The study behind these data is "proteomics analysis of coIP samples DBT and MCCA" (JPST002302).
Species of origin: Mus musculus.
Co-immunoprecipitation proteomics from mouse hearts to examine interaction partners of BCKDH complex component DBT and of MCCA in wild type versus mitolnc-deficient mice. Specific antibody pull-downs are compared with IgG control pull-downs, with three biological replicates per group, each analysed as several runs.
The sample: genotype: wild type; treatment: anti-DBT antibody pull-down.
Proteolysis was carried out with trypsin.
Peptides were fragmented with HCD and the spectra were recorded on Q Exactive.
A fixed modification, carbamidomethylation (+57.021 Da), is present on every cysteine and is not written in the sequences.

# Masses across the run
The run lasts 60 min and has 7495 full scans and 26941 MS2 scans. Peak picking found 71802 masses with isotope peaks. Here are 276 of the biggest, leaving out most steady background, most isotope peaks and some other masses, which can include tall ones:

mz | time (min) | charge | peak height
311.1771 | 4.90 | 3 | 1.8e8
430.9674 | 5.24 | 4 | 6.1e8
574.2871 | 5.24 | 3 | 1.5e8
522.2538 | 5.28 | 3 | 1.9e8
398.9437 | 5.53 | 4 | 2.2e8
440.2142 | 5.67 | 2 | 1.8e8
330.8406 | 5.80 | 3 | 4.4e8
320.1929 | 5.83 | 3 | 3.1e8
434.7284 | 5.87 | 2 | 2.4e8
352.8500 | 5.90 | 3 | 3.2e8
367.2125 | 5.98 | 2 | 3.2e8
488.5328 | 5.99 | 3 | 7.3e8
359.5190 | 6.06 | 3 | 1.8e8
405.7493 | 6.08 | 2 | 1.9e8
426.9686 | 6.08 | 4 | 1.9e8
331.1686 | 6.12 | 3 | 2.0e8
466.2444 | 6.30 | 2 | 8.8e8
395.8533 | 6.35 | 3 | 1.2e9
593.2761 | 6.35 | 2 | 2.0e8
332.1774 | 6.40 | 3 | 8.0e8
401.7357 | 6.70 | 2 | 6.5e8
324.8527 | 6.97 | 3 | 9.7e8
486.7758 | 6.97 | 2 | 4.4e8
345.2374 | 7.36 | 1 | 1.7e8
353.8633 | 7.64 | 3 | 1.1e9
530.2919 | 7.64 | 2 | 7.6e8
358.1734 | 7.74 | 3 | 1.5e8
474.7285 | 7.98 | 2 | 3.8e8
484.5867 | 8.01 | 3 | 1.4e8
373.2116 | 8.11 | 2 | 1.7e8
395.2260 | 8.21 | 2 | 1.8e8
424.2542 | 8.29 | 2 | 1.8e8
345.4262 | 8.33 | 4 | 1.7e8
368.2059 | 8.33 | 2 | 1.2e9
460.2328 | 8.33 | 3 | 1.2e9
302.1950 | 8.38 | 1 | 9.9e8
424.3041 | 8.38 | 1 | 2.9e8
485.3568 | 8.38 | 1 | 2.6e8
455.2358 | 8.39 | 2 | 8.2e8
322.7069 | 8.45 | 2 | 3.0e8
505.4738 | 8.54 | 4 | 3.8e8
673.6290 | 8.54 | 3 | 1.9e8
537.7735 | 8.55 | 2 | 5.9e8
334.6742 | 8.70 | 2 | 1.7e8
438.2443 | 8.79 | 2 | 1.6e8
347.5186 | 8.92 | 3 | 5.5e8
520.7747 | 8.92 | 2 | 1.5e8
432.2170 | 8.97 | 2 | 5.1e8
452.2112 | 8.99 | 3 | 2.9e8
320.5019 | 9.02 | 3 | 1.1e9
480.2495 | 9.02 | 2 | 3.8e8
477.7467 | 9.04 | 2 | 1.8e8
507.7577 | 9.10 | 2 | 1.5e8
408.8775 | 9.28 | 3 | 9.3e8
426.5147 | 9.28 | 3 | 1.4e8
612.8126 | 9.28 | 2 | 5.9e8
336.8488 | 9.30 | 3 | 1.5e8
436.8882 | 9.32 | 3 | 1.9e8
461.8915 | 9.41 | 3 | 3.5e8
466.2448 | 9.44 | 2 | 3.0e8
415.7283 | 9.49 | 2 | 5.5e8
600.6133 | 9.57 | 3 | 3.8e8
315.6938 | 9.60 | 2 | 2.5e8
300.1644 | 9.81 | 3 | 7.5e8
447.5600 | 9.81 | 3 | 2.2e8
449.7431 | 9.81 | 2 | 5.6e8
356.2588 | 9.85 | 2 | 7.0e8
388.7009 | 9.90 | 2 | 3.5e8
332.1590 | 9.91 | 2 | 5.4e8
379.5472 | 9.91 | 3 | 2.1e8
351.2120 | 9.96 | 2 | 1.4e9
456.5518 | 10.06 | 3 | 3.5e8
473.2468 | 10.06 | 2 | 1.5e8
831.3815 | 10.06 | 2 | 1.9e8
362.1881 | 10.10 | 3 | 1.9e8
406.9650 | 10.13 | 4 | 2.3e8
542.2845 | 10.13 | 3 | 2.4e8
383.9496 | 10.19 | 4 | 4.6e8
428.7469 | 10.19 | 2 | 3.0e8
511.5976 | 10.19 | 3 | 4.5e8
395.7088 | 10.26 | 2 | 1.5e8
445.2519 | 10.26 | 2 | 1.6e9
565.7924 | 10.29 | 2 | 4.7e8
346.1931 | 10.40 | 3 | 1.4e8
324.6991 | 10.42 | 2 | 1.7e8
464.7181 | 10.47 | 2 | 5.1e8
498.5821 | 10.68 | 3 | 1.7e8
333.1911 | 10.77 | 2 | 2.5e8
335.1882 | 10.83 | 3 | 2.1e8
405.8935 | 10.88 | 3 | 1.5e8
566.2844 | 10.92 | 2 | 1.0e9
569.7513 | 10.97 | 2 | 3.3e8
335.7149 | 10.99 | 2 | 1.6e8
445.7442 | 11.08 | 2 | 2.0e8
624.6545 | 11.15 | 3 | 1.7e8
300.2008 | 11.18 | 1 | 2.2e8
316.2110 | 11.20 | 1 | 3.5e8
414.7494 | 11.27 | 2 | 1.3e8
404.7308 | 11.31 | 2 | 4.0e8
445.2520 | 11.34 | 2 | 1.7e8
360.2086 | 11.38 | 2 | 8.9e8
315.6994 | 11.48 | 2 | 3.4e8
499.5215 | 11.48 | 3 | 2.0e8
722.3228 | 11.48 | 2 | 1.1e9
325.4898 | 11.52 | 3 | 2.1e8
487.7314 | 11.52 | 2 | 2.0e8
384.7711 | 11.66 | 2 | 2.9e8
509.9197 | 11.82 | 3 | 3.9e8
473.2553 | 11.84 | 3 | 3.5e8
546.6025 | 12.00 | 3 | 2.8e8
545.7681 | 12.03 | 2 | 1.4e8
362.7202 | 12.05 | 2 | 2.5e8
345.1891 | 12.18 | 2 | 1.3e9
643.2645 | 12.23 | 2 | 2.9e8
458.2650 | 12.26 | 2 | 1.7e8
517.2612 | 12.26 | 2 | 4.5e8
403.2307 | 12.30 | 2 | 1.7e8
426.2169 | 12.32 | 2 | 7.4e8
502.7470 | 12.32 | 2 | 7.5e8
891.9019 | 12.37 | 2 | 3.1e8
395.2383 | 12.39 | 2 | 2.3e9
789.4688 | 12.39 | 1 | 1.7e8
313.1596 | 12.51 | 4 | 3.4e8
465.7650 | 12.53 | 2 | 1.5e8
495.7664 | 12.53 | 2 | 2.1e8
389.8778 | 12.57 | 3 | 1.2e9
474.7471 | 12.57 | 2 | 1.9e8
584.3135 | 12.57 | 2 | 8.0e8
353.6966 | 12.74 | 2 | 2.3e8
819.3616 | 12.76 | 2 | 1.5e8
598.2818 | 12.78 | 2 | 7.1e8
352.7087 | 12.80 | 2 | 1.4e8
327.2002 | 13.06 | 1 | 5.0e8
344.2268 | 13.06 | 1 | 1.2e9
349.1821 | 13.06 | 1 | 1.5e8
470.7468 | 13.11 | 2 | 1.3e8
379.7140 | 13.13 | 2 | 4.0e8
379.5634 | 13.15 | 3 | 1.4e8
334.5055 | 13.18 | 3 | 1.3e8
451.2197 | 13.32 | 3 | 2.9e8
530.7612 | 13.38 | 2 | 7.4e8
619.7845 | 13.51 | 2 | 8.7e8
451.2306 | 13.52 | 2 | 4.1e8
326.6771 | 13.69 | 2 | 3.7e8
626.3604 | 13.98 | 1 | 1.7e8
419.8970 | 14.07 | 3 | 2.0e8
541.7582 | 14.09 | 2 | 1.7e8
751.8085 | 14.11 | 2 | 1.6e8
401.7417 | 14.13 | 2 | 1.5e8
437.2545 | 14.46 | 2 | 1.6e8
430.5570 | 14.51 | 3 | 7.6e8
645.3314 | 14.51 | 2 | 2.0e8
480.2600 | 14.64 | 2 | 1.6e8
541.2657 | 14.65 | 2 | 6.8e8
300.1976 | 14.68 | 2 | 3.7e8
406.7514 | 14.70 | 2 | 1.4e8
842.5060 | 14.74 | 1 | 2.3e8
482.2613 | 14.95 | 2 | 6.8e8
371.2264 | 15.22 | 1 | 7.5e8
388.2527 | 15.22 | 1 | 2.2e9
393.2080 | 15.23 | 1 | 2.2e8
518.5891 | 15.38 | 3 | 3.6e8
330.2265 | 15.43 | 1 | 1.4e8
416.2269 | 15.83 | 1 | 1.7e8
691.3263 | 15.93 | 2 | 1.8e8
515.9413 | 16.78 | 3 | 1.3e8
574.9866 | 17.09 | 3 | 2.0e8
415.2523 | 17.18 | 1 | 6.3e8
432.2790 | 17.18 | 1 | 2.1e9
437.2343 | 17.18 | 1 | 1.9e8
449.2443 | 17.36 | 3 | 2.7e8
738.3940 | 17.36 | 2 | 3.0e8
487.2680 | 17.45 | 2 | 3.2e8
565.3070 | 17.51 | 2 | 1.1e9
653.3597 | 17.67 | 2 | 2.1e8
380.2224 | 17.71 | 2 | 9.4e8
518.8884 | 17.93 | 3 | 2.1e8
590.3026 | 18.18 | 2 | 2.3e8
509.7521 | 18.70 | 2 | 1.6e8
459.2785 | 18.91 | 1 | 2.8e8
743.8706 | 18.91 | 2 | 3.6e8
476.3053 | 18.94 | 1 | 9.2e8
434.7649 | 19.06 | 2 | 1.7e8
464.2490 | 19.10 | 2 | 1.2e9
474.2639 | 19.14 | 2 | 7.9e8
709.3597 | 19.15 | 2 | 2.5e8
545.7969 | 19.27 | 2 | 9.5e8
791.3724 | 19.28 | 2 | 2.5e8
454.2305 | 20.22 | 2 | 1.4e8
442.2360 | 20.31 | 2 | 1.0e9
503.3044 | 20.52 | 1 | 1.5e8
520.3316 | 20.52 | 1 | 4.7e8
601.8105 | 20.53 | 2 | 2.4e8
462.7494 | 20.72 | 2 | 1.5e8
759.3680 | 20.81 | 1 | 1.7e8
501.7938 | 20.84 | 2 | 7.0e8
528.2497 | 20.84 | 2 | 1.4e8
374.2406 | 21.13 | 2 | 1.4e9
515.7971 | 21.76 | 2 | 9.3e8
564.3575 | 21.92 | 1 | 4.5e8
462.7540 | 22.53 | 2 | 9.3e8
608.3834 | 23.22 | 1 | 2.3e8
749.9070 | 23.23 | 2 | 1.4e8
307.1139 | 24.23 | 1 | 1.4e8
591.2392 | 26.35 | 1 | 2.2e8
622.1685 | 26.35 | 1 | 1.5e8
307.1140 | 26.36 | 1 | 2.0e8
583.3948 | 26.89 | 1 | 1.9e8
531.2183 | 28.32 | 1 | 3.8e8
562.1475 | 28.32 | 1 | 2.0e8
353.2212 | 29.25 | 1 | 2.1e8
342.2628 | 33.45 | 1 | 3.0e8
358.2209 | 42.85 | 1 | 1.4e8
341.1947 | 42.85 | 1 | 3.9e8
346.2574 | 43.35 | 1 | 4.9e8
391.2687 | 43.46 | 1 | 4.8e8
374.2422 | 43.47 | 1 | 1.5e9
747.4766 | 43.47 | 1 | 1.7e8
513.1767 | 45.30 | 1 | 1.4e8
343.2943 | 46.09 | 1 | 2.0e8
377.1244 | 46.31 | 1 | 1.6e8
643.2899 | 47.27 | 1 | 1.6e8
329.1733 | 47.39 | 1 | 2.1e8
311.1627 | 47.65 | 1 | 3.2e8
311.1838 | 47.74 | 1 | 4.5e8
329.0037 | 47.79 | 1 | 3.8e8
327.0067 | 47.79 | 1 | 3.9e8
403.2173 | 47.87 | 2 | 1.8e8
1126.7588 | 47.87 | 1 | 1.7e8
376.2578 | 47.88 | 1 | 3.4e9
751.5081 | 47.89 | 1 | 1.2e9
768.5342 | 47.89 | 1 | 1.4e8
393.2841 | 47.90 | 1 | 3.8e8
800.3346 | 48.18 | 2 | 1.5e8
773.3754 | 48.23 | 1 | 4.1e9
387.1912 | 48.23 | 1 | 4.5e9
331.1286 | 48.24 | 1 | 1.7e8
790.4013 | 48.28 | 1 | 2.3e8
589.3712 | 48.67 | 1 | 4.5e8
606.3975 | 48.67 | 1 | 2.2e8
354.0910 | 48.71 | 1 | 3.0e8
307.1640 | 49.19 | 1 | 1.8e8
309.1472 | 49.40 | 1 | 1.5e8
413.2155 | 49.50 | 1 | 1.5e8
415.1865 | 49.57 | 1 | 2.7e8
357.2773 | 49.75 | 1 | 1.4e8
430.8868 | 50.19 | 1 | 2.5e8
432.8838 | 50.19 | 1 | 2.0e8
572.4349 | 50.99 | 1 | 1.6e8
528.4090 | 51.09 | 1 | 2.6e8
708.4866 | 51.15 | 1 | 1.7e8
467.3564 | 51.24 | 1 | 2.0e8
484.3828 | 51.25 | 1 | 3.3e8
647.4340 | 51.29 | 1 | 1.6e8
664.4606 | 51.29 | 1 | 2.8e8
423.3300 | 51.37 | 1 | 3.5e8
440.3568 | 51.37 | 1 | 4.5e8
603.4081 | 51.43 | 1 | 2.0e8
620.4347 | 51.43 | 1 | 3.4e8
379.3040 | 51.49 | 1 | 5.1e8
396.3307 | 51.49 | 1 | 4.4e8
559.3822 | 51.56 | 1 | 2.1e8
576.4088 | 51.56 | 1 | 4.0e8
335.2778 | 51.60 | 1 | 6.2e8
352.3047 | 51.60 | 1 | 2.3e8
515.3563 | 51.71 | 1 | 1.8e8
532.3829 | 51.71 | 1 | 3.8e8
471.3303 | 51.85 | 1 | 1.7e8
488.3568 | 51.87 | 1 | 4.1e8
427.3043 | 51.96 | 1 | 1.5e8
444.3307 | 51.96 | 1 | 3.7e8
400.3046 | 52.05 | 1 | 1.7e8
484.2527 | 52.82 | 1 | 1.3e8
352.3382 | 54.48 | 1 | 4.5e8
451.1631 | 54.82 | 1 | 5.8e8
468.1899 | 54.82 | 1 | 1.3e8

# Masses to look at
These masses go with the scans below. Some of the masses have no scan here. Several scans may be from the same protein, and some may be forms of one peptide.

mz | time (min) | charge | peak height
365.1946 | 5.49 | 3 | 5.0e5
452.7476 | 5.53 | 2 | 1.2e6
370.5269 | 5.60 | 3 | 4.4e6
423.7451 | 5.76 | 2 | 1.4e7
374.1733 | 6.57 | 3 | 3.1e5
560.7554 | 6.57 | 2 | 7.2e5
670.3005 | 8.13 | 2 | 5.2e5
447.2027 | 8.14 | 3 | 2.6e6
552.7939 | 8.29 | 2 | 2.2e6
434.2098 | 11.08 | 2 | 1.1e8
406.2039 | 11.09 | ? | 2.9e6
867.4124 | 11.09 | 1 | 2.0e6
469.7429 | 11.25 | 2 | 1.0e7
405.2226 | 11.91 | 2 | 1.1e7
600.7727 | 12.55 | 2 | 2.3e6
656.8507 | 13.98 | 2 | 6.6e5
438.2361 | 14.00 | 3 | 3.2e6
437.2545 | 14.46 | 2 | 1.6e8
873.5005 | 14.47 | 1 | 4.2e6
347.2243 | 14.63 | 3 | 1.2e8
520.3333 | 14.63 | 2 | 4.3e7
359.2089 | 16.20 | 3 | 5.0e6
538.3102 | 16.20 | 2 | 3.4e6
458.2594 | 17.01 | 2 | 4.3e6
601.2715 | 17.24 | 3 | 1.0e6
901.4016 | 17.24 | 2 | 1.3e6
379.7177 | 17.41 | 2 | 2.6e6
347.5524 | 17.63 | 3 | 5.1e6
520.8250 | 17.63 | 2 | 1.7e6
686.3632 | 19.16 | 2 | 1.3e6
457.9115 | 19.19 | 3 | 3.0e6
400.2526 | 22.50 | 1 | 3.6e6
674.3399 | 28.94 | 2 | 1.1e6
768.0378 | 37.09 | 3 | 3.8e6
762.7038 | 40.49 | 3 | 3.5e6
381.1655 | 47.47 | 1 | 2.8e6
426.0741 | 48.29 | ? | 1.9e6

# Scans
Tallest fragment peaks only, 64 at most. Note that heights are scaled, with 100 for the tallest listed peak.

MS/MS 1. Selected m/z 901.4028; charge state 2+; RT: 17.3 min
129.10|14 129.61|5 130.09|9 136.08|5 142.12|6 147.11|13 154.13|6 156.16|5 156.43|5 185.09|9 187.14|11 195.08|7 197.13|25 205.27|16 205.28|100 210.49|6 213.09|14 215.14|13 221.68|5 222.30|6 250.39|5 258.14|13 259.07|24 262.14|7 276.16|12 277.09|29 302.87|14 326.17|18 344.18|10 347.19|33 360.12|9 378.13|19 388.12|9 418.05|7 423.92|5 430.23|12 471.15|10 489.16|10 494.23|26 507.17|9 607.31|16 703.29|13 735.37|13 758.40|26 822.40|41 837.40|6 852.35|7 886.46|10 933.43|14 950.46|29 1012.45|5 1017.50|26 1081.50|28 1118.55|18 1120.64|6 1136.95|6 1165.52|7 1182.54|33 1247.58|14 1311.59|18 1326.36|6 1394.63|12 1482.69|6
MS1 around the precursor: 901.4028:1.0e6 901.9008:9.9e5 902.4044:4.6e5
Interpretation: LTEM[+15.9949]ETMQSQLM[+15.9949]AEK
Confidence in the match: near certain
Source protein: Myosin-9 (Myh9, Q8VDD5)
Labelled peaks: 822.40 = y7; 1182.54 = y10; 347.19 = y3; 950.46 = y8; 277.09 = EM[+15.9949] internal; 1081.50 = y9; 758.40 = y7-CH4SO; 1017.50 = y9-CH4SO; 494.23 = y4; 197.13 = b2-H2O; 259.07 = EM[+15.9949]-H2O internal; 378.13 = TEM[+15.9949] internal; 1311.59 = y11; 1118.55 = y10-CH4SO; 326.17 = b3-H2O; 607.31 = y5; 129.10 = y1-H2O; 933.43 = y8-NH3; 735.37 = y6; 215.14 = b2; 703.29 = b6-H2O; 147.11 = y1; 258.14 = y2-H2O; 276.16 = y2; 430.23 = y4-CH4SO; 1394.63 = y12-CH4SO; 187.14 = a2; 344.18 = b3; 886.46 = y8-CH4SO; 507.17 = TEM[+15.9949]E internal; 130.09 = y1-NH3; 360.12 = TEM[+15.9949]-H2O internal; 852.35 = b7; 1165.52 = y10-NH3

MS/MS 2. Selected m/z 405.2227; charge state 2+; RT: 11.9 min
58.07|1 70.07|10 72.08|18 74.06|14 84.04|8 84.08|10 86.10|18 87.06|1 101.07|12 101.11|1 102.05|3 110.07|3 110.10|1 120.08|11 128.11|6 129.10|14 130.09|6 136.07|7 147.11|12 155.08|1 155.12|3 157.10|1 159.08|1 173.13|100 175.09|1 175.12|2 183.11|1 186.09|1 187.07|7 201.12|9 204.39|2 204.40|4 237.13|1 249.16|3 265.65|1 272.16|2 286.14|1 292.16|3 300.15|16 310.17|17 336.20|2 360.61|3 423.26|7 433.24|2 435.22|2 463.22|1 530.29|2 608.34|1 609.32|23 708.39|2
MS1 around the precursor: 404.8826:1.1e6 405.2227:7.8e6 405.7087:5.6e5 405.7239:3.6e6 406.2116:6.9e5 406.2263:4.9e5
Interpretation: TVGQ[+0.9840]LYK
Confidence in the match: near certain
Source protein: Myosin-9 (Myh9, Q8VDD5) (or a close relative)
Labelled peaks: 173.13 = a2; 609.32 = y5; 72.08 = Imm-V; 86.10 = Imm-L/I; 310.17 = y2; 300.15 = GQ[+0.9840]L internal; 74.06 = a1; 129.10 = y1-H2O; 147.11 = y1; 84.08 = Imm-K-NH3; 201.12 = b2; 187.07 = GQ[+0.9840] internal; 136.07 = Imm-Y; 423.26 = y3; 130.09 = y1-NH3; 292.16 = y2-H2O; 708.39 = y6; 183.11 = b2-H2O; 157.10 = VG internal; 159.08 = GQ[+0.9840]-CO internal; 101.11 = Imm-K; 463.22 = GQ[+0.9840]LY internal; 286.14 = VGQ[+0.9840] internal

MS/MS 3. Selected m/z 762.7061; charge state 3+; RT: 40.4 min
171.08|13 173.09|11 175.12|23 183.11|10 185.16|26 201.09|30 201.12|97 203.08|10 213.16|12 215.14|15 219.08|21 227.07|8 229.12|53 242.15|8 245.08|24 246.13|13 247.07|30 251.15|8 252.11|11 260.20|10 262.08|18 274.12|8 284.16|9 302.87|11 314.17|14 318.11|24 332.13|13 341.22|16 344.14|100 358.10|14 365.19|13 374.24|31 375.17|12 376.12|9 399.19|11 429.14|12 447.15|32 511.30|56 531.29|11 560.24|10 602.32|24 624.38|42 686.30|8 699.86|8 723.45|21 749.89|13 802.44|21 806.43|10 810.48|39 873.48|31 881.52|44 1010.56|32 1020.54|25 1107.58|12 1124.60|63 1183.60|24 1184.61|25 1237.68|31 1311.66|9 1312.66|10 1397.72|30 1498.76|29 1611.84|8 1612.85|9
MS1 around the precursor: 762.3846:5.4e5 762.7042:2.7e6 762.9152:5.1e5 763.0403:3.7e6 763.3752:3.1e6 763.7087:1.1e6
Interpretation: VEDMAELTCLNEASVLHNLK
Confidence in the match: near certain
Source protein: Myosin-9 (Myh9, Q8VDD5) (or a close relative)
Labelled peaks: 344.14 = b3; 201.12 = a2; 1124.60 = y10; 511.30 = y4; 229.12 = b2; 881.52 = y8; 624.38 = y5; 810.48 = y7; 447.15 = EDMA internal; 1010.56 = y9; 1237.68 = y11; 374.24 = y3; 247.07 = DM internal; 201.09 = AE internal; 1397.72 = y12; 1498.76 = y13; 245.08 = ED internal; 318.11 = DMA internal; 219.08 = DM-CO internal; 723.45 = y6; 262.08 = TC internal; 215.14 = LT internal; 358.10 = EDM-H2O internal; 314.17 = AEL internal; 332.13 = MAE internal; 246.13 = CL-CO internal; 365.19 = LHN internal; 749.89 = y13++; 375.17 = LTC internal; 1107.58 = y10-NH3; 173.09 = AE-CO internal; 252.11 = HN internal; 260.20 = y2; 806.43 = y14++; 203.08 = MA internal; 376.12 = EDM internal; 1612.85 = y14 isotope; 1611.84 = y14; 227.07 = ED-H2O internal; 251.15 = LH internal; 274.12 = CL internal
Further peaks fit a co-eluting peptide: VIQYFASIAAIGDR/2 at m/z 762.42, with 175.12 = y1; 213.16 = b2; 341.22 = b3; 531.29 = y5; 602.32 = y6; 802.44 = y8; 873.48 = y9; 1020.54 = y10; 1183.60 = y11; 1311.66 = y12

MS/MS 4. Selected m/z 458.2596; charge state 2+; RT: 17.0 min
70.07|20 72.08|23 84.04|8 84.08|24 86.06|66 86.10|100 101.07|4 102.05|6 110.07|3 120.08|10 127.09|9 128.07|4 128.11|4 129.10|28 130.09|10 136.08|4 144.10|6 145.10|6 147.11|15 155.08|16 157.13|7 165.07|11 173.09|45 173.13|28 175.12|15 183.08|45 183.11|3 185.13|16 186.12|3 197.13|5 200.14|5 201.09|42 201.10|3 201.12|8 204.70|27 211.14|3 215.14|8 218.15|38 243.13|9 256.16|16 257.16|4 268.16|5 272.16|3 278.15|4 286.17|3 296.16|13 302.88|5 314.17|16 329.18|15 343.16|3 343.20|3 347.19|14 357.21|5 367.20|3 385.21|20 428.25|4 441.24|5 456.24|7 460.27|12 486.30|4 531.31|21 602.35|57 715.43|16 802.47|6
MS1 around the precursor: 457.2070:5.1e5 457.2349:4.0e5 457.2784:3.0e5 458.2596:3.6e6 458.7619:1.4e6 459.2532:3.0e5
Interpretation: [+42.0106]-ASIAALEAK
Confidence in the match: very likely
Source protein: Myosin-9 (Myh9, Q8VDD5)
Labelled peaks: 86.10 = Imm-L/I; 86.06 = a1; 602.35 = y6; 183.08 = b2-H2O; 173.09 = a2; 201.09 = b2; 218.15 = y2; 129.10 = y1-H2O; 84.08 = Imm-K-NH3; 531.31 = y5; 385.21 = b4; 185.13 = IA internal; 314.17 = b3; 715.43 = y7; 256.16 = IAA internal; 147.11 = y1; 329.18 = y3-H2O; 347.19 = y3; 296.16 = b3-H2O; 460.27 = y4; 130.09 = y1-NH3; 243.13 = LE internal; 84.04 = Imm-E-H2O; 215.14 = LE-CO internal; 201.12 = y2-NH3; 456.24 = b5; 157.13 = IA-CO internal; 102.05 = Imm-E; 802.47 = y8; 200.14 = y2-H2O; 357.21 = a4; 428.25 = a5; 272.16 = SIA internal; 343.20 = SIAA internal; 286.17 = a3; 367.20 = b4-H2O

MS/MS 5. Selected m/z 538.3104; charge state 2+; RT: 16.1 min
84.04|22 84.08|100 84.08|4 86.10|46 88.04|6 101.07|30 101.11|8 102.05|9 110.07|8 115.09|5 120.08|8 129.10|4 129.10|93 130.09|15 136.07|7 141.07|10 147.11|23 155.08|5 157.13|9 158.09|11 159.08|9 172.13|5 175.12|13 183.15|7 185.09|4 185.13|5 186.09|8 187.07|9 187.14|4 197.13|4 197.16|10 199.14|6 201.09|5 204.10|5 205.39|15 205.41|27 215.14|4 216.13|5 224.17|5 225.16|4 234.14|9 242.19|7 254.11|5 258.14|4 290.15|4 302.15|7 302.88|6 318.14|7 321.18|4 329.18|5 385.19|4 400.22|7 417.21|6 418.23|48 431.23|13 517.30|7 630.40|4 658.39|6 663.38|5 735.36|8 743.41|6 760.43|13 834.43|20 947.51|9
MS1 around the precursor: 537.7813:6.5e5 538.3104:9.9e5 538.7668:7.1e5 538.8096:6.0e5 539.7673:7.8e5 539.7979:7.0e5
Interpretation: KLVW[+31.9898]VPSSK
Confidence in the match: very likely
Source protein: Myosin-9 (Myh9, Q8VDD5)
Labelled peaks: 84.08 = Imm-K-NH3; 129.10 = y1-H2O; 418.23 = y4; 86.10 = Imm-L/I; 147.11 = y1; 834.43 = y7; 130.09 = y1-NH3; 431.23 = LVW[+31.9898] internal; 234.14 = y2; 947.51 = y8; 101.11 = a1; 735.36 = y6; 400.22 = y4-H2O; 242.19 = b2; 517.30 = y5; 417.21 = VW[+31.9898]V internal; 658.39 = b5; 224.17 = b2-H2O; 216.13 = y2-H2O; 321.18 = y3; 630.40 = a5; 225.16 = b2-NH3

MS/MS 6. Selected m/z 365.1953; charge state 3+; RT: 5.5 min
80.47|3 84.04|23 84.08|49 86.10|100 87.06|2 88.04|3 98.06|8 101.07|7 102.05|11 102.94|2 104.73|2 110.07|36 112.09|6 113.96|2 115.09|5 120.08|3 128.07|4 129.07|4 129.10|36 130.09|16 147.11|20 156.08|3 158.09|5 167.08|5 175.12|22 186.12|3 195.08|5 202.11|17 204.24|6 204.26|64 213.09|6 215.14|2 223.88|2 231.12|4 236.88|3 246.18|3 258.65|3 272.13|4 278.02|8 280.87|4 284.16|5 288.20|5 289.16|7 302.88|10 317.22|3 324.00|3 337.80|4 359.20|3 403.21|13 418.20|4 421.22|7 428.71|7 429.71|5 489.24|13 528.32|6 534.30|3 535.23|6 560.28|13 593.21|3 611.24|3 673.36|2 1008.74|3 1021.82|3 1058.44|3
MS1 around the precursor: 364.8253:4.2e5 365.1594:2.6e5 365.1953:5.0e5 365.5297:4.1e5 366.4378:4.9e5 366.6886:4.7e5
Interpretation: [+26.0157]-EKHLAAENR
Confidence in the match: toss-up
Source protein: Myosin-9 (Myh9, Q8VDD5), if the peptide is right
Labelled peaks: 86.10 = Imm-L/I; 84.08 = Imm-K-NH3; 110.07 = Imm-H; 84.04 = Imm-E-H2O; 175.12 = y1; 202.11 = b3-H2O++; 489.24 = y4; 403.21 = b7++; 560.28 = y5; 102.05 = Imm-E; 421.22 = b3; 289.16 = y2; 112.09 = Imm-R-NH3; 284.16 = b2; 158.09 = y1-NH3; 128.07 = a1; 418.20 = y3; 272.13 = y2-NH3; 258.65 = b4-H2O++; 534.30 = b4; 87.06 = Imm-N; 673.36 = y6

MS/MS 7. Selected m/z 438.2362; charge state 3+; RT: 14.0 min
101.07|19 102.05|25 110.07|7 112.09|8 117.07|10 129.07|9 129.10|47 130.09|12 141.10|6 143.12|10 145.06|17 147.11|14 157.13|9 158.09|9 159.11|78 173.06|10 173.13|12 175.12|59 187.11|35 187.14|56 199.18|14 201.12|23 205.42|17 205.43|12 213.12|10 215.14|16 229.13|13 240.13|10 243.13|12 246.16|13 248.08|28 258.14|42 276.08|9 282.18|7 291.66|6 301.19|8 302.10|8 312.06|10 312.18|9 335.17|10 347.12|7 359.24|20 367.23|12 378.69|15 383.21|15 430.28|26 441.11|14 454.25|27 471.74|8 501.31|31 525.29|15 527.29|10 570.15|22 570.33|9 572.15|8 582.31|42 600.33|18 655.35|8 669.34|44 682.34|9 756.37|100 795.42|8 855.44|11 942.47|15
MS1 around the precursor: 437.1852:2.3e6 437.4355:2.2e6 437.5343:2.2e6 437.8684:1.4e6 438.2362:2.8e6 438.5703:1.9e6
Interpretation: SGLLSVSSGAAAHR
Confidence in the match: near certain
Source protein: Laminin subunit alpha-4 (Lama4, P97927)
Labelled peaks: 756.37 = y8; 175.12 = y1; 669.34 = y7; 582.31 = y6; 258.14 = b3; 454.25 = y4; 145.06 = b2; 378.69 = y8++; 383.21 = y3; 942.47 = y10; 525.29 = y5; 855.44 = y9; 240.13 = b3-H2O; 117.07 = a2; 335.17 = y7++; 312.18 = y2; 158.09 = y1-NH3; 112.09 = Imm-R-NH3; 471.74 = y10++; 110.07 = Imm-H; 291.66 = y6++

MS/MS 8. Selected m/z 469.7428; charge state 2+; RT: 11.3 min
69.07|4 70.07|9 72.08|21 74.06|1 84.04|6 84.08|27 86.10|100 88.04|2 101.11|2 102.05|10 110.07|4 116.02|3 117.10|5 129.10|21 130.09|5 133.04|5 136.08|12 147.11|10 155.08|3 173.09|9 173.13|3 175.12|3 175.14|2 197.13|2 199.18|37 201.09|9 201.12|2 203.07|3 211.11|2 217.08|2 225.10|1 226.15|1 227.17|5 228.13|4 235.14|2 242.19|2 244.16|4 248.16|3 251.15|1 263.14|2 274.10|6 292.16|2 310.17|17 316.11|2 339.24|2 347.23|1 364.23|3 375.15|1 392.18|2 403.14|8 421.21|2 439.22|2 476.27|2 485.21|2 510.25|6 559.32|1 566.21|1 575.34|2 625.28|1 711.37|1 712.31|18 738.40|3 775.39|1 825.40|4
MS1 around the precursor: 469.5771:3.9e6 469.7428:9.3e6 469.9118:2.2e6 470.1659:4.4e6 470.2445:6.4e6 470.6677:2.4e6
Interpretation: IISDAEYK
Confidence in the match: near certain
Source protein: Nebulette (Nebl, B7ZCI2)
Labelled peaks: 86.10 = Imm-L/I; 199.18 = a2; 84.08 = Imm-K-NH3; 129.10 = y1-H2O; 712.31 = y6; 310.17 = y2; 136.08 = Imm-Y; 102.05 = Imm-E; 147.11 = y1; 173.09 = AE-CO internal; 201.09 = AE internal; 403.14 = SDAE internal; 274.10 = SDA internal; 84.04 = Imm-E-H2O; 510.25 = y4; 130.09 = y1-NH3; 227.17 = b2; 825.40 = y7; 173.13 = IS-CO internal; 203.07 = SD internal; 421.21 = y3-H2O; 88.04 = Imm-D; 292.16 = y2-H2O; 316.11 = DAE internal; 101.11 = Imm-K; 439.22 = y3; 201.12 = IS internal; 625.28 = y5

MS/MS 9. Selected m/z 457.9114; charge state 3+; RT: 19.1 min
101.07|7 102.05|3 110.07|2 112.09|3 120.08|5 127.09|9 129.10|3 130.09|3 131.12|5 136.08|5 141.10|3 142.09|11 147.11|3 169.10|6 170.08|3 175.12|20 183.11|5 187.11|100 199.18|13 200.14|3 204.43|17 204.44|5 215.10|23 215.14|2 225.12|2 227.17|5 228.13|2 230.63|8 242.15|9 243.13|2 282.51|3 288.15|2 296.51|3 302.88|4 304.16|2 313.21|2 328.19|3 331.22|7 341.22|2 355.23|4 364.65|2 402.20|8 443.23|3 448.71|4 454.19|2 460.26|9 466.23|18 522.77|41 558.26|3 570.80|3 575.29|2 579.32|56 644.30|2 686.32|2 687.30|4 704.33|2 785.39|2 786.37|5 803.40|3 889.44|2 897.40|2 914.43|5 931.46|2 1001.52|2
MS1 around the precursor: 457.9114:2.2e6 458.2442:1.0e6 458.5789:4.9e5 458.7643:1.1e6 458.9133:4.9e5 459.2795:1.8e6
Interpretation: DVLLQVEDERR
Confidence in the match: near certain
Source protein: Myosin-9 (Myh9, Q8VDD5)
Labelled peaks: 187.11 = a2; 579.32 = y9++; 522.77 = y8++; 215.10 = b2; 175.12 = y1; 466.23 = y7++; 199.18 = LL-CO internal; 242.15 = LQ internal; 460.26 = y3; 402.20 = y6++; 230.63 = y3++; 101.07 = Imm-Q; 331.22 = y2; 786.37 = y6-NH3; 914.43 = y7-NH3; 227.17 = LL internal; 355.23 = LLQ internal; 687.30 = y5-NH3; 112.09 = Imm-R-NH3; 803.40 = y6; 328.19 = b3; 570.80 = y9-NH3++; 558.26 = y4-NH3; 443.23 = y3-NH3; 200.14 = QV-CO internal; 102.05 = Imm-E; 288.15 = y4++; 686.32 = y5-H2O; 785.39 = y6-H2O; 704.33 = y5; 313.21 = y2-H2O; 931.46 = y7; 575.29 = y4; 341.22 = LQV internal; 228.13 = QV internal

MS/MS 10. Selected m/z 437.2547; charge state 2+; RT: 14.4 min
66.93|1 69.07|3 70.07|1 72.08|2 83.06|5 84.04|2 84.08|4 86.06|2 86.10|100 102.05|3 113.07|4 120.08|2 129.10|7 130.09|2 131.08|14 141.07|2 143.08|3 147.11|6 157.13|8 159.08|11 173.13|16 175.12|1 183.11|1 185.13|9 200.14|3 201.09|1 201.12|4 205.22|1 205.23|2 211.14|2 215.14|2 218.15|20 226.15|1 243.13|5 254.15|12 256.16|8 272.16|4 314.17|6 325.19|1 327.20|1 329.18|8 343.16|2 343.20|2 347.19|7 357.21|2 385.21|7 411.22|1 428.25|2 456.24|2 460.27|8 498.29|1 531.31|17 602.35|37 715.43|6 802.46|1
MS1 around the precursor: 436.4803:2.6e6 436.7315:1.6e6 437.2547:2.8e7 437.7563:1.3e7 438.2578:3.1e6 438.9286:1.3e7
Compared with scan 4, this peptide measures about 42.01 Da lighter. Shared peaks include scan 4's y1, y2, y3, y4, y5, y6, y7 and y8. Shifted by that mass: scan 4's b2 to 159.08, b3 to 272.16, b4 to 343.20.
Interpretation: ASIAALEAK
Confidence in the match: near certain
Source protein: Myosin-9 (Myh9, Q8VDD5)
Labelled peaks: 86.10 = Imm-L/I; 602.35 = y6; 218.15 = y2; 531.31 = y5; 131.08 = a2; 254.15 = b3-H2O; 159.08 = b2; 185.13 = IA internal; 256.16 = IAA internal; 329.18 = y3-H2O; 157.13 = IA-CO internal; 460.27 = y4; 347.19 = y3; 385.21 = AALE internal; 129.10 = y1-H2O; 147.11 = y1; 314.17 = ALE internal; 715.43 = y7; 243.13 = LE internal; 272.16 = b3; 201.12 = y2-NH3; 84.08 = Imm-K-NH3; 143.08 = AA internal; 102.05 = Imm-E; 200.14 = y2-H2O; 84.04 = Imm-E-H2O; 130.09 = y1-NH3; 141.07 = b2-H2O; 343.20 = b4; 215.14 = LE-CO internal; 428.25 = precursor-H2O++; 802.46 = y8; 325.19 = b4-H2O; 201.09 = EA internal

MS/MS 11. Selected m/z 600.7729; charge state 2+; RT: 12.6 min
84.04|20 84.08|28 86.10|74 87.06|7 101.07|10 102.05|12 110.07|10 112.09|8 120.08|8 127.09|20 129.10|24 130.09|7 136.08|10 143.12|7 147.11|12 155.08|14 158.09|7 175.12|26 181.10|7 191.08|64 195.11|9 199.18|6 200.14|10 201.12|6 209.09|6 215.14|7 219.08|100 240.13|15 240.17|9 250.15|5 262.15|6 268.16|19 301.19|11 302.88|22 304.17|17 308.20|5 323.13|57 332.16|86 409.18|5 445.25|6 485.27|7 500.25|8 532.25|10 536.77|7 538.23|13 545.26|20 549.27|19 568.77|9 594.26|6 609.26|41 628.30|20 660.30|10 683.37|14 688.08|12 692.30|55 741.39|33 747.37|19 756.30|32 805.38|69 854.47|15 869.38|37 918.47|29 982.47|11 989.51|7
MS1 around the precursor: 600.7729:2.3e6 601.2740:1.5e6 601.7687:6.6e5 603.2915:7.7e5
Interpretation: M[+15.9949]ALLM[+31.9898]AEMSR
Confidence in the match: toss-up
Close rivals: M[+15.9949]ALLMAEM[+31.9898]SR (long shot)
The site of the modification is ambiguous.
Source protein: Vinculin (Vcl, Q64727)
Labelled peaks (first sequence): 219.08 = b2; 332.16 = b3; 86.10 = Imm-L/I; 191.08 = a2; 869.38 = y7; 756.30 = y6; 175.12 = y1; 84.04 = Imm-E-H2O; 268.16 = b3-CH4SO; 304.17 = a3; 155.08 = b2-CH4SO; 102.05 = Imm-E; 982.47 = y8; 568.77 = precursor-CH4SO++; 112.09 = Imm-R-NH3; 158.09 = y1-NH3; 262.15 = y2; 445.25 = b4

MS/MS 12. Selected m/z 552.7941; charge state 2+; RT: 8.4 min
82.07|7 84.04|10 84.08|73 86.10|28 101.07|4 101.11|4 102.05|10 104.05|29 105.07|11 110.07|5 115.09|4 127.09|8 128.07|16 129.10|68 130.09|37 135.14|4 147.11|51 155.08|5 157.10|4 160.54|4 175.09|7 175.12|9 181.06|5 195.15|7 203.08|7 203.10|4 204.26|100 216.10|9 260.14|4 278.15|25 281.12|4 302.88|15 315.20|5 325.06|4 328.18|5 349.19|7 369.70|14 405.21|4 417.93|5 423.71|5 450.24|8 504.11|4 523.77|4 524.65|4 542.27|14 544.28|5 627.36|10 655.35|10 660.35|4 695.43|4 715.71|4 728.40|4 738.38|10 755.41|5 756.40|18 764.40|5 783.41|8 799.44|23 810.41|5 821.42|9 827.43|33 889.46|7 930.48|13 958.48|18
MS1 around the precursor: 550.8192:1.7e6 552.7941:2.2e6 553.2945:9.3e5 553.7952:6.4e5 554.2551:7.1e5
Interpretation: RQ[+0.9840]QQLTAMK
Confidence in the match: toss-up
Close rivals: RQQ[+0.9840]QLTAMK (long shot); RQQQ[+0.9840]LTAMK (long shot)
The site of the modification is ambiguous.
Source protein: Myosin-9 (Myh9, Q8VDD5) (or a close relative)
Labelled peaks (first sequence): 84.08 = Imm-K-NH3; 129.10 = y1-H2O; 147.11 = y1; 130.09 = y1-NH3; 827.43 = b7; 104.05 = Imm-M; 86.10 = Imm-L/I; 278.15 = y2; 799.44 = a7; 958.48 = b8; 756.40 = b6; 542.27 = b4; 369.70 = b6-H2O++; 930.48 = a8; 84.04 = Imm-Q-NH3; 738.38 = b6-H2O; 627.36 = a5; 655.35 = b5; 450.24 = y4; 349.19 = y3; 810.41 = b7-NH3; 544.28 = precursor-NH3++; 328.18 = b5++; 405.21 = b7-H2O++; 728.40 = a6; 101.11 = Imm-K; 101.07 = Imm-Q; 260.14 = y2-H2O

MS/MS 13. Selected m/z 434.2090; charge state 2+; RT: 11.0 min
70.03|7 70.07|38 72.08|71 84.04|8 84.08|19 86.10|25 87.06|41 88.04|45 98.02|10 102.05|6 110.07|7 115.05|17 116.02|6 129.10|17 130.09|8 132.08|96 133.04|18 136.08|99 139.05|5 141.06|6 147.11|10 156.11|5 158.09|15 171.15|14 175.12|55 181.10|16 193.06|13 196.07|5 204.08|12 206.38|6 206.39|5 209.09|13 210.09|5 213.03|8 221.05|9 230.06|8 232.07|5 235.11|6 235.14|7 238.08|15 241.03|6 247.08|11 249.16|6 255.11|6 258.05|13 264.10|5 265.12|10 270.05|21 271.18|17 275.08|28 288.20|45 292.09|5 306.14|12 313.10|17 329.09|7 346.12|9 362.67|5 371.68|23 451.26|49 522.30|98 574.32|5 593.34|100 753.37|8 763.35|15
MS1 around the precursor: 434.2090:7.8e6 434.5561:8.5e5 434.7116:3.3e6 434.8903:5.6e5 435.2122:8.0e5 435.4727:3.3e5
Interpretation: NCAAYLR
Confidence in the match: near certain
Source protein: Myosin-9 (Myh9, Q8VDD5)
Labelled peaks: 593.34 = y5; 136.08 = Imm-Y; 522.30 = y4; 175.12 = y1; 451.26 = y3; 288.20 = y2; 87.06 = a1; 275.08 = b2; 86.10 = Imm-L/I; 133.04 = Imm-C(cam); 271.18 = y2-NH3; 158.09 = y1-NH3; 258.05 = b2-NH3; 306.14 = AAY internal; 204.08 = CA-CO internal; 247.08 = a2; 346.12 = b3; 753.37 = y6; 329.09 = b3-NH3; 235.11 = AY internal; 232.07 = CA internal

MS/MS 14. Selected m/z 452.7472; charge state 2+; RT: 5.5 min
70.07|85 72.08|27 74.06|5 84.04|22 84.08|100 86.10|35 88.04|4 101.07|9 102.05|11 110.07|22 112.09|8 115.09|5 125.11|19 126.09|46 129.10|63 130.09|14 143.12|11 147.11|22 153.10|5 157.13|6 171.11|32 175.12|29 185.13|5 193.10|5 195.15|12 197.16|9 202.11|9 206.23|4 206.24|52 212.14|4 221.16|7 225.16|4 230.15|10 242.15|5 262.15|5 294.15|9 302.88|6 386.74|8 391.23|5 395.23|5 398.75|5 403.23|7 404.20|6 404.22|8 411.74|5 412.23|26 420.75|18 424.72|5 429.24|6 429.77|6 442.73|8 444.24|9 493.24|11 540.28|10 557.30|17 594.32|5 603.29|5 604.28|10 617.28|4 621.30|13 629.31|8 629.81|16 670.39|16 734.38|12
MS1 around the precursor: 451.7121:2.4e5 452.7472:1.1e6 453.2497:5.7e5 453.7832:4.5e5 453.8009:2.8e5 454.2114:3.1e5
Interpretation: [+42.0106]-KLQAQM[+15.9949]K
Confidence in the match: very likely
Source protein: Myosin-9 (Myh9, Q8VDD5) (or a close relative)
Labelled peaks: 84.08 = Imm-K-NH3; 129.10 = y1-H2O; 86.10 = Imm-L/I; 171.11 = b1; 147.11 = y1; 84.04 = Imm-Q-NH3; 420.75 = precursor-CH4SO++; 557.30 = y5-CH4SO; 670.39 = y6-CH4SO; 130.09 = y1-NH3; 621.30 = y5; 734.38 = y6; 143.12 = a1; 493.24 = y4; 230.15 = y2-CH4SO; 604.28 = y5-NH3; 444.24 = precursor-NH3++; 101.07 = Imm-Q; 294.15 = y2; 404.20 = y3-H2O; 429.24 = y4-CH4SO; 594.32 = b5-NH3; 242.15 = b4++; 395.23 = b3-NH3

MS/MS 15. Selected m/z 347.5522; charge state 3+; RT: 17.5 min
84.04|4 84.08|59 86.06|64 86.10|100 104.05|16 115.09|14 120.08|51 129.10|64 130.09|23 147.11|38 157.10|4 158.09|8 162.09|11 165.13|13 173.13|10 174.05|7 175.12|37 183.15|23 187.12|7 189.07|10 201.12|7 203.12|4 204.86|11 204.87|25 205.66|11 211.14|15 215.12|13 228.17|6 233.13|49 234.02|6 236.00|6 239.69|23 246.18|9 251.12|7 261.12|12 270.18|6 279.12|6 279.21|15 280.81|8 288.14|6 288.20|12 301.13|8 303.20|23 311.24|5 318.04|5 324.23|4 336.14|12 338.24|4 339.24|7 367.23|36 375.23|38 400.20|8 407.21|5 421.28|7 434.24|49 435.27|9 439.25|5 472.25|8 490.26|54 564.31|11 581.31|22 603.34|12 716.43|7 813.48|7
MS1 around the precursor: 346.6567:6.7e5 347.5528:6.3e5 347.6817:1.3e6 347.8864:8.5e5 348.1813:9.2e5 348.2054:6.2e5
Interpretation: VKPLLN[+0.9840]SIR
Confidence in the match: near certain
Source protein: Myosin-9 (Myh9, Q8VDD5)
Labelled peaks: 86.10 = Imm-L/I; 84.08 = Imm-K-NH3; 490.26 = y4; 375.23 = y3; 175.12 = y1; 211.14 = b2-NH3; 603.34 = y5; 288.20 = y2; 158.09 = y1-NH3; 472.25 = y4-H2O; 716.43 = y6; 421.28 = b4-NH3; 813.48 = y7; 339.24 = KPL internal; 228.17 = b2; 439.25 = PLLN[+0.9840] internal; 324.23 = PLL internal

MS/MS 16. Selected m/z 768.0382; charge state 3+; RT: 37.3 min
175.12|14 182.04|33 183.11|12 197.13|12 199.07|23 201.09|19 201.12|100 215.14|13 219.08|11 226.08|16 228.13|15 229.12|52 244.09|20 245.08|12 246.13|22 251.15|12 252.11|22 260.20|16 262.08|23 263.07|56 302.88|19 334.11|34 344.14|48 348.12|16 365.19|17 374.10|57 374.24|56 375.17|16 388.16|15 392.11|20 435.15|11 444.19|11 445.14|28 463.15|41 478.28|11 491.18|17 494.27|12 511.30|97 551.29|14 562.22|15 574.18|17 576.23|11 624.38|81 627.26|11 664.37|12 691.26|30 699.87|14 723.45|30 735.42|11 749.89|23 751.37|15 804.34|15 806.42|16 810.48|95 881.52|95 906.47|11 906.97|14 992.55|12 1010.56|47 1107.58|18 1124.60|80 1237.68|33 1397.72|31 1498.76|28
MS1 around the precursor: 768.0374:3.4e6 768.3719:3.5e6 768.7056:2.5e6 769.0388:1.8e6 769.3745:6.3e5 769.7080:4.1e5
Against scan 3, the neutral mass is about 16.00 Da heavier. The peaks in common include that scan's y8, y9, y10, y11, y12, y13, y13++ and y14++.
Interpretation: VEDM[+15.9949]AELTCLNEASVLHNLK
Confidence in the match: near certain
Source protein: Myosin-9 (Myh9, Q8VDD5) (or a close relative)
Labelled peaks: 201.12 = a2; 511.30 = y4; 881.52 = y8; 810.48 = y7; 624.38 = y5; 1124.60 = y10; 374.10 = EDM[+15.9949]-H2O internal; 374.24 = y3; 263.07 = DM[+15.9949] internal; 229.12 = b2; 344.14 = b3; 1010.56 = y9; 463.15 = EDM[+15.9949]A internal; 334.11 = DM[+15.9949]A internal; 1237.68 = y11; 1397.72 = y12; 723.45 = y6; 691.26 = b6; 1498.76 = y13; 749.89 = y13++; 262.08 = TC internal; 252.11 = HN internal; 244.09 = NE internal; 392.11 = EDM[+15.9949] internal; 201.09 = AE internal; 1107.58 = y10-NH3; 491.18 = b4; 365.19 = LHN internal; 348.12 = M[+15.9949]AE internal; 260.20 = y2; 375.17 = LTC internal; 226.08 = NE-H2O internal; 806.42 = y14++; 562.22 = b5; 388.16 = CLN internal; 804.34 = b7; 228.13 = LN internal; 906.97 = y16++ isotope; 215.14 = LT internal; 251.15 = LH internal; 197.13 = LT-H2O internal; 494.27 = y4-NH3; 245.08 = ED internal; 992.55 = y9-H2O; 627.26 = b6-CH4SO; 906.47 = y16++; 478.28 = LHNL internal; 219.08 = M[+15.9949]A internal

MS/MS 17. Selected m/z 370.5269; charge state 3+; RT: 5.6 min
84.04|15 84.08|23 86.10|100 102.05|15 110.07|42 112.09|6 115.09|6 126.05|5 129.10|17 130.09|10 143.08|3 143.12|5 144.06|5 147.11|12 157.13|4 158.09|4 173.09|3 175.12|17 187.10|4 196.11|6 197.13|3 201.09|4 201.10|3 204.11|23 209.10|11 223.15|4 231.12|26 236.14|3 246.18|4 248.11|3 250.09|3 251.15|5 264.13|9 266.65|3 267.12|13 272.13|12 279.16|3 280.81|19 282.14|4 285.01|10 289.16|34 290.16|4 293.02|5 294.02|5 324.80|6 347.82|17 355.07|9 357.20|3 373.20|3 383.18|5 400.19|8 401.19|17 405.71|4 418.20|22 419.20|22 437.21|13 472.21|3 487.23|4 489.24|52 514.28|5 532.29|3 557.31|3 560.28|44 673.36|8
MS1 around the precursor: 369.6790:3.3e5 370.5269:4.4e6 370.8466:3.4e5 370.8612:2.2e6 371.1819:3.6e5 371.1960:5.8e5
Interpretation: [+42.0106]-EKHLAAENR
Confidence in the match: likely
Close rivals: EK[+42.0106]HLAAENR (long shot)
The site of the modification is ambiguous.
Source protein: Myosin-9 (Myh9, Q8VDD5)
Labelled peaks (first sequence): 86.10 = Imm-L/I; 489.24 = y4; 560.28 = y5; 110.07 = Imm-H; 289.16 = y2; 84.08 = Imm-K-NH3; 419.20 = b3-H2O; 418.20 = y3; 175.12 = y1; 102.05 = Imm-E; 84.04 = Imm-E-H2O; 437.21 = b3; 272.13 = y2-NH3; 673.36 = y6; 400.19 = y3-H2O; 112.09 = Imm-R-NH3; 115.09 = AA-CO internal; 251.15 = HL internal; 144.06 = a1; 282.14 = b2-H2O; 223.15 = HL-CO internal; 405.71 = y7++; 201.09 = AE internal; 158.09 = y1-NH3; 472.21 = y4-NH3; 143.08 = AA internal; 173.09 = AE-CO internal; 532.29 = b4-H2O; 266.65 = b4-H2O++

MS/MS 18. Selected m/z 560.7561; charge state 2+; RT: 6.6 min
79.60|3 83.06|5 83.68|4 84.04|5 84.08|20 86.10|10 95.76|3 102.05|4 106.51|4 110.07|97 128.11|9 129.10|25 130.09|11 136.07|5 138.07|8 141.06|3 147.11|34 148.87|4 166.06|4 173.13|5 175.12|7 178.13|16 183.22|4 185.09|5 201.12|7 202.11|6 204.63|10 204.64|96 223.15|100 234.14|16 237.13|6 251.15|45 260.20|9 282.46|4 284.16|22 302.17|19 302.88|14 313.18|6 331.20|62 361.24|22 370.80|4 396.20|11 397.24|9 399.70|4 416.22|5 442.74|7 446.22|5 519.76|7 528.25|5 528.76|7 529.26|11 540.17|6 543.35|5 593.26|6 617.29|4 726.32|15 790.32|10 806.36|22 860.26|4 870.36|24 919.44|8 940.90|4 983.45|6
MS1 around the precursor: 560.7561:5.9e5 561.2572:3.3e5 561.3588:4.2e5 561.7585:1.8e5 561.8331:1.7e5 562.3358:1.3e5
Interpretation: HIYNM[+15.9949]DPSK
Confidence in the match: near certain
Source protein: Laminin subunit alpha-4 (Lama4, P97927)
Labelled peaks: 223.15 = a2; 110.07 = Imm-H; 331.20 = y3; 251.15 = b2; 147.11 = y1; 129.10 = y1-H2O; 870.36 = y7; 806.36 = y7-CH4SO; 84.08 = Imm-K-NH3; 234.14 = y2; 726.32 = b6-CH4SO; 396.20 = b3-H2O; 529.26 = y5-CH4SO; 130.09 = y1-NH3; 86.10 = Imm-L/I; 790.32 = b6; 919.44 = y8-CH4SO; 983.45 = y8; 540.17 = YNM[+15.9949]D internal; 313.18 = y3-H2O; 593.26 = y5; 446.22 = y4; 528.25 = b4; 136.07 = Imm-Y; 185.09 = PS internal

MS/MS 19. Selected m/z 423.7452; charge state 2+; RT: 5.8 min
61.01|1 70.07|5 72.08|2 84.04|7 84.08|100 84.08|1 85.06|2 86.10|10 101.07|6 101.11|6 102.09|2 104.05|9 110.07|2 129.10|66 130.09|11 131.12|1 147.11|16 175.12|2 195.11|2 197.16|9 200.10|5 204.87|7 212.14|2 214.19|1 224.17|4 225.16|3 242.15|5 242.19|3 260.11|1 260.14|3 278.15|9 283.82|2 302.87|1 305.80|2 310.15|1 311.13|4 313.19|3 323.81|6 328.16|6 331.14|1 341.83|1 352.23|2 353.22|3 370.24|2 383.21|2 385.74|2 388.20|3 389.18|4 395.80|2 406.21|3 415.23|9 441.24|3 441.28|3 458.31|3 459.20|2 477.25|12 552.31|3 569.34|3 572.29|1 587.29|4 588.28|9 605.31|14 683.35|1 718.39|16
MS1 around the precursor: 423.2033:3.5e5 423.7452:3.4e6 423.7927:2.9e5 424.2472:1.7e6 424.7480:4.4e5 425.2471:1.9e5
Interpretation: KLQAQMK
Confidence in the match: near certain
Source protein: Myosin-9 (Myh9, Q8VDD5) (or a close relative)
Labelled peaks: 84.08 = Imm-K-NH3; 129.10 = y1-H2O; 718.39 = y6; 147.11 = y1; 605.31 = y5; 477.25 = y4; 130.09 = y1-NH3; 86.10 = Imm-L/I; 278.15 = y2; 588.28 = y5-NH3; 104.05 = Imm-M; 415.23 = precursor-NH3++; 84.04 = Imm-Q-NH3; 101.11 = a1; 328.16 = QAQ internal; 101.07 = Imm-Q; 224.17 = b2-H2O; 389.18 = y3-NH3; 388.20 = y3-H2O; 552.31 = b5-NH3; 441.28 = b4; 406.21 = y3; 313.19 = LQA internal; 242.19 = b2; 260.14 = y2-H2O; 569.34 = b5; 441.24 = LQAQ internal; 353.22 = b3-NH3; 225.16 = b2-NH3; 370.24 = b3; 212.14 = b4-H2O++; 459.20 = QAQM internal; 352.23 = b3-H2O; 214.19 = a2; 331.14 = AQM internal; 683.35 = b6-NH3

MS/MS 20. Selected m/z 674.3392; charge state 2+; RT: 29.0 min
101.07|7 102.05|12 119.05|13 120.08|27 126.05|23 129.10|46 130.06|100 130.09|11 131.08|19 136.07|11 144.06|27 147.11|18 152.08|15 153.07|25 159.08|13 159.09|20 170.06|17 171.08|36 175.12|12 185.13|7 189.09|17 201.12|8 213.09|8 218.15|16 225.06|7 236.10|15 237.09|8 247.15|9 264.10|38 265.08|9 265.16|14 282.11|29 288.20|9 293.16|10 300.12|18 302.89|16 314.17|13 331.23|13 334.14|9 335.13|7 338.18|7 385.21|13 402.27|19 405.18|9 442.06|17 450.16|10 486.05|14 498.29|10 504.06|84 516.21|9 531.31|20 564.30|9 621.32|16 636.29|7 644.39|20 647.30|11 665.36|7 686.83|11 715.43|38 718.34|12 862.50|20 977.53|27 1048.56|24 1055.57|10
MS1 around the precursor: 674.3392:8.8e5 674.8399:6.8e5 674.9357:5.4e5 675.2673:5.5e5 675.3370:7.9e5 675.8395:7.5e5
Interpretation: [+42.0106]-EQADFAIEALAK
Confidence in the match: likely
Close rivals: [+42.0106]-EQADFALEALAK (long shot)
The I/L forms fit the peaks equally well.
Source protein: Myosin-9 (Myh9, Q8VDD5) (or a close relative)
Labelled peaks (first sequence): 129.10 = y1-H2O; 715.43 = y7; 282.11 = b2-H2O; 977.53 = y9; 144.06 = a1; 120.08 = Imm-F; 1048.56 = y10; 531.31 = y5; 862.50 = y8; 644.39 = y6; 402.27 = y4; 300.12 = b2; 147.11 = y1; 218.15 = y2; 385.21 = AIEA internal; 314.17 = AIE internal; 331.23 = y3; 102.05 = Imm-E; 130.09 = y1-NH3; 334.14 = ADF internal; 405.18 = ADFA internal; 201.12 = y2-NH3; 101.07 = Imm-Q

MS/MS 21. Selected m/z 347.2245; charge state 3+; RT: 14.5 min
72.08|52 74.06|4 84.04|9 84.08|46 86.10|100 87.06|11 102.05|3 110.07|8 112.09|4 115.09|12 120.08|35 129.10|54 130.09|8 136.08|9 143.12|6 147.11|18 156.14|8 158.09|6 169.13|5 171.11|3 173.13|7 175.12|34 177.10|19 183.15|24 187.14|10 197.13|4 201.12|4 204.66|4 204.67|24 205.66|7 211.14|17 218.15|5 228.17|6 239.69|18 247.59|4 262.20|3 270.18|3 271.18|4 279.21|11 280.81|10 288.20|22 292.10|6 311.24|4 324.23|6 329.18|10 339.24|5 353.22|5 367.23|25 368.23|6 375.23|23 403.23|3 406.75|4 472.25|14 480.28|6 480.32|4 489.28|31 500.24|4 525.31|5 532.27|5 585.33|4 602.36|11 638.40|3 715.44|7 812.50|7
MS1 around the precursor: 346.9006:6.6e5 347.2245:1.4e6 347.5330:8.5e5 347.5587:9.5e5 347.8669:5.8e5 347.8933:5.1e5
Against scan 15, this peptide measures about 0.98 Da lighter. Recurring here: scan 15's b2, y1, y2 and y3. Moved by the same mass: scan 15's y4 to 489.28, y5 to 602.36, y6 to 715.44, y7 to 812.50.
Interpretation: VKPLLNSIR
Confidence in the match: near certain
Source protein: Myosin-9 (Myh9, Q8VDD5)
Labelled peaks: 86.10 = Imm-L/I; 72.08 = Imm-V; 84.08 = Imm-K-NH3; 175.12 = y1; 489.28 = y4; 375.23 = y3; 288.20 = y2; 211.14 = b2-NH3; 472.25 = y4-NH3; 602.36 = y5; 87.06 = Imm-N; 173.13 = SI-CO internal; 812.50 = y7; 715.44 = y6; 228.17 = b2; 324.23 = PLL internal; 158.09 = y1-NH3; 339.24 = KPL internal; 271.18 = y2-NH3; 585.33 = y5-NH3; 201.12 = SI internal; 112.09 = Imm-R-NH3; 406.75 = y7++

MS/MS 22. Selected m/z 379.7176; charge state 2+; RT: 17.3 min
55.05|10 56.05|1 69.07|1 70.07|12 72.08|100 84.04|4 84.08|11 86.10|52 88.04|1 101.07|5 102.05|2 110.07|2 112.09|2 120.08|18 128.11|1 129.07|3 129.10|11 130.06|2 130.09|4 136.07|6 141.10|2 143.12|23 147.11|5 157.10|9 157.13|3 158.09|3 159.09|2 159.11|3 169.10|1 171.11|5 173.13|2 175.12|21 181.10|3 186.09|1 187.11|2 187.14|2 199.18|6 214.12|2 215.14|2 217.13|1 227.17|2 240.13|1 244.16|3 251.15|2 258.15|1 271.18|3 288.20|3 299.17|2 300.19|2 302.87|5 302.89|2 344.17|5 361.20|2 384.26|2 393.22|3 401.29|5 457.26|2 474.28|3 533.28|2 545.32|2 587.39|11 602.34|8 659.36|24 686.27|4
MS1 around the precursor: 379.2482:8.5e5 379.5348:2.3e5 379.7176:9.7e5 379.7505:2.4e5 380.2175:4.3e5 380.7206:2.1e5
Interpretation: VGGALWR
Confidence in the match: near certain
Source protein: Laminin subunit alpha-4 (Lama4, P97927)
Labelled peaks: 72.08 = Imm-V; 86.10 = Imm-L/I; 659.36 = y6; 175.12 = y1; 129.10 = a2; 157.10 = b2; 602.34 = y5; 344.17 = y2-NH3; 101.07 = GA-CO internal; 129.07 = GA internal; 474.28 = y3; 158.09 = y1-NH3; 112.09 = Imm-R-NH3; 545.32 = y4; 214.12 = b3; 159.09 = Imm-W; 361.20 = y2; 457.26 = y3-NH3; 299.17 = GGAL internal; 186.09 = GGA internal

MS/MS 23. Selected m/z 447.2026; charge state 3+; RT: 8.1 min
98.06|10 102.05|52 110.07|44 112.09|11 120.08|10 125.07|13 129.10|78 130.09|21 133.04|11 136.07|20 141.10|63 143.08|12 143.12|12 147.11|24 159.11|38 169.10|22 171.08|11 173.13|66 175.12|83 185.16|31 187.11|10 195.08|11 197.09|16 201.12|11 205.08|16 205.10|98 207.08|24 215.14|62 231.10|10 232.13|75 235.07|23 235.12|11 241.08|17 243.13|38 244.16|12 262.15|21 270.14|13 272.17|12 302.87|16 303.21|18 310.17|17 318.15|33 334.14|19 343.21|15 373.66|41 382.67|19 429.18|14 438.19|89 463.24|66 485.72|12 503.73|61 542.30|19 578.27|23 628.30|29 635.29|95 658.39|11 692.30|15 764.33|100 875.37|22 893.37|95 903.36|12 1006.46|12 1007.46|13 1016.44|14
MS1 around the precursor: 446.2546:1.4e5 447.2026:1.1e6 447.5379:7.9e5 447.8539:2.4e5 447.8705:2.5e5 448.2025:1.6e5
Interpretation: M[+15.9949]SVIEEGDCKR
Confidence in the match: near certain
Source protein: Glycogen phosphorylase, brain form (Pygb, Q8CI94)
Labelled peaks: 764.33 = y6; 635.29 = y5; 893.37 = y7; 438.19 = y7-H2O++; 175.12 = y1; 232.13 = y3++; 463.24 = y3; 215.14 = IE-CO internal; 503.73 = y8++; 102.05 = Imm-E; 373.66 = y6-H2O++; 243.13 = IE internal; 159.11 = SV-CO internal; 318.15 = y5++; 207.08 = a2; 578.27 = y4; 235.07 = b2; 875.37 = y7-H2O; 169.10 = SV-H2O internal; 382.67 = y6++; 334.14 = b3; 303.21 = y2; 1007.46 = y8 isotope; 270.14 = b3-CH4SO; 1006.46 = y8; 112.09 = Imm-R-NH3; 133.04 = Imm-C(cam); 171.08 = b2-CH4SO; 187.11 = SV internal

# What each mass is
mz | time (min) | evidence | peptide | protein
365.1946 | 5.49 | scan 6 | [+26.0157]-EKHLAAENR (uncertain) | Myh9, if the peptide is right
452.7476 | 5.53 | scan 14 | [+42.0106]-KLQAQM[+15.9949]K | Myh9 (or a close relative)
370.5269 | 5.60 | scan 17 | [+42.0106]-EKHLAAENR (site uncertain) | Myh9
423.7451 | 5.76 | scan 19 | KLQAQMK | Myh9 (or a close relative)
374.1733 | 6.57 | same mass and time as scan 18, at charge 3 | HIYNM[+15.9949]DPSK | Lama4
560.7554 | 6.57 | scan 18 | HIYNM[+15.9949]DPSK | Lama4
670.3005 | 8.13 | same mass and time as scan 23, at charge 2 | M[+15.9949]SVIEEGDCKR | Pygb
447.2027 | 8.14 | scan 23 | M[+15.9949]SVIEEGDCKR | Pygb
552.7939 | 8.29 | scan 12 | RQ[+0.9840]QQLTAMK (site uncertain) | Myh9 (or a close relative)
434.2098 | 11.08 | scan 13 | NCAAYLR | Myh9
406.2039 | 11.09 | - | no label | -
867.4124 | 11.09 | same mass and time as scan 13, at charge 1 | NCAAYLR | Myh9
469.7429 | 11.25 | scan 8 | IISDAEYK | Nebl
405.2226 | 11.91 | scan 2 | TVGQ[+0.9840]LYK | Myh9 (or a close relative)
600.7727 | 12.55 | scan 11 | M[+15.9949]ALLM[+31.9898]AEMSR (site uncertain) | Vcl
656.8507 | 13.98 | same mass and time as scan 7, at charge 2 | SGLLSVSSGAAAHR | Lama4
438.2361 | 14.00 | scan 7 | SGLLSVSSGAAAHR | Lama4
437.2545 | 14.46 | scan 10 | ASIAALEAK | Myh9
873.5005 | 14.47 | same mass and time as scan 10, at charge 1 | ASIAALEAK | Myh9
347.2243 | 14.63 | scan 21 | VKPLLNSIR | Myh9
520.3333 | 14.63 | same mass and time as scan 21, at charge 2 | VKPLLNSIR | Myh9
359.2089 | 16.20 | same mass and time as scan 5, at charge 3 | KLVW[+31.9898]VPSSK | Myh9
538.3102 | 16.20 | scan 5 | KLVW[+31.9898]VPSSK | Myh9
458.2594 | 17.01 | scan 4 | [+42.0106]-ASIAALEAK | Myh9
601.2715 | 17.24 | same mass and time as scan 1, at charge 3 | LTEM[+15.9949]ETMQSQLM[+15.9949]AEK | Myh9
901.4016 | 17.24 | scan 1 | LTEM[+15.9949]ETMQSQLM[+15.9949]AEK | Myh9
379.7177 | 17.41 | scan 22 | VGGALWR | Lama4
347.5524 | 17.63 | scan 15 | VKPLLN[+0.9840]SIR | Myh9
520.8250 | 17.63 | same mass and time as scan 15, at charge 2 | VKPLLN[+0.9840]SIR | Myh9
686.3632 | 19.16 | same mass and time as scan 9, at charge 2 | DVLLQVEDERR | Myh9
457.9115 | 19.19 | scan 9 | DVLLQVEDERR | Myh9
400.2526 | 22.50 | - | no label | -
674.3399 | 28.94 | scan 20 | [+42.0106]-EQADFAIEALAK (I or L uncertain) | Myh9 (or a close relative)
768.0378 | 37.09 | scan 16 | VEDM[+15.9949]AELTCLNEASVLHNLK | Myh9 (or a close relative)
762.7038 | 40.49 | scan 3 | VEDMAELTCLNEASVLHNLK | Myh9 (or a close relative)
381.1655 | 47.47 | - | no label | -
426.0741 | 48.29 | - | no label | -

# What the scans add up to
- Scans 1, 2, 3, 4, 5, 9, 10, 12, 13, 14, 15, 16, 17, 19, 20 and 21: 12 peptides of Myosin-9 (Myh9, Q8VDD5). These scans cover residues 30-38, 83-102, 408-419, 645-651, 802-810, 815-821, 834-842, 859-882, 1642-1648, 1807-1815 and 1846-1856 of its 1960 residues. 5 of the peptides could also come from a close relative. Scan 6 may belong here too.
- Scans 7, 18 and 22: 3 peptides of Laminin subunit alpha-4 (Lama4, P97927). These scans cover residues 289-302, 691-697 and 1018-1026 of its 1816 residues.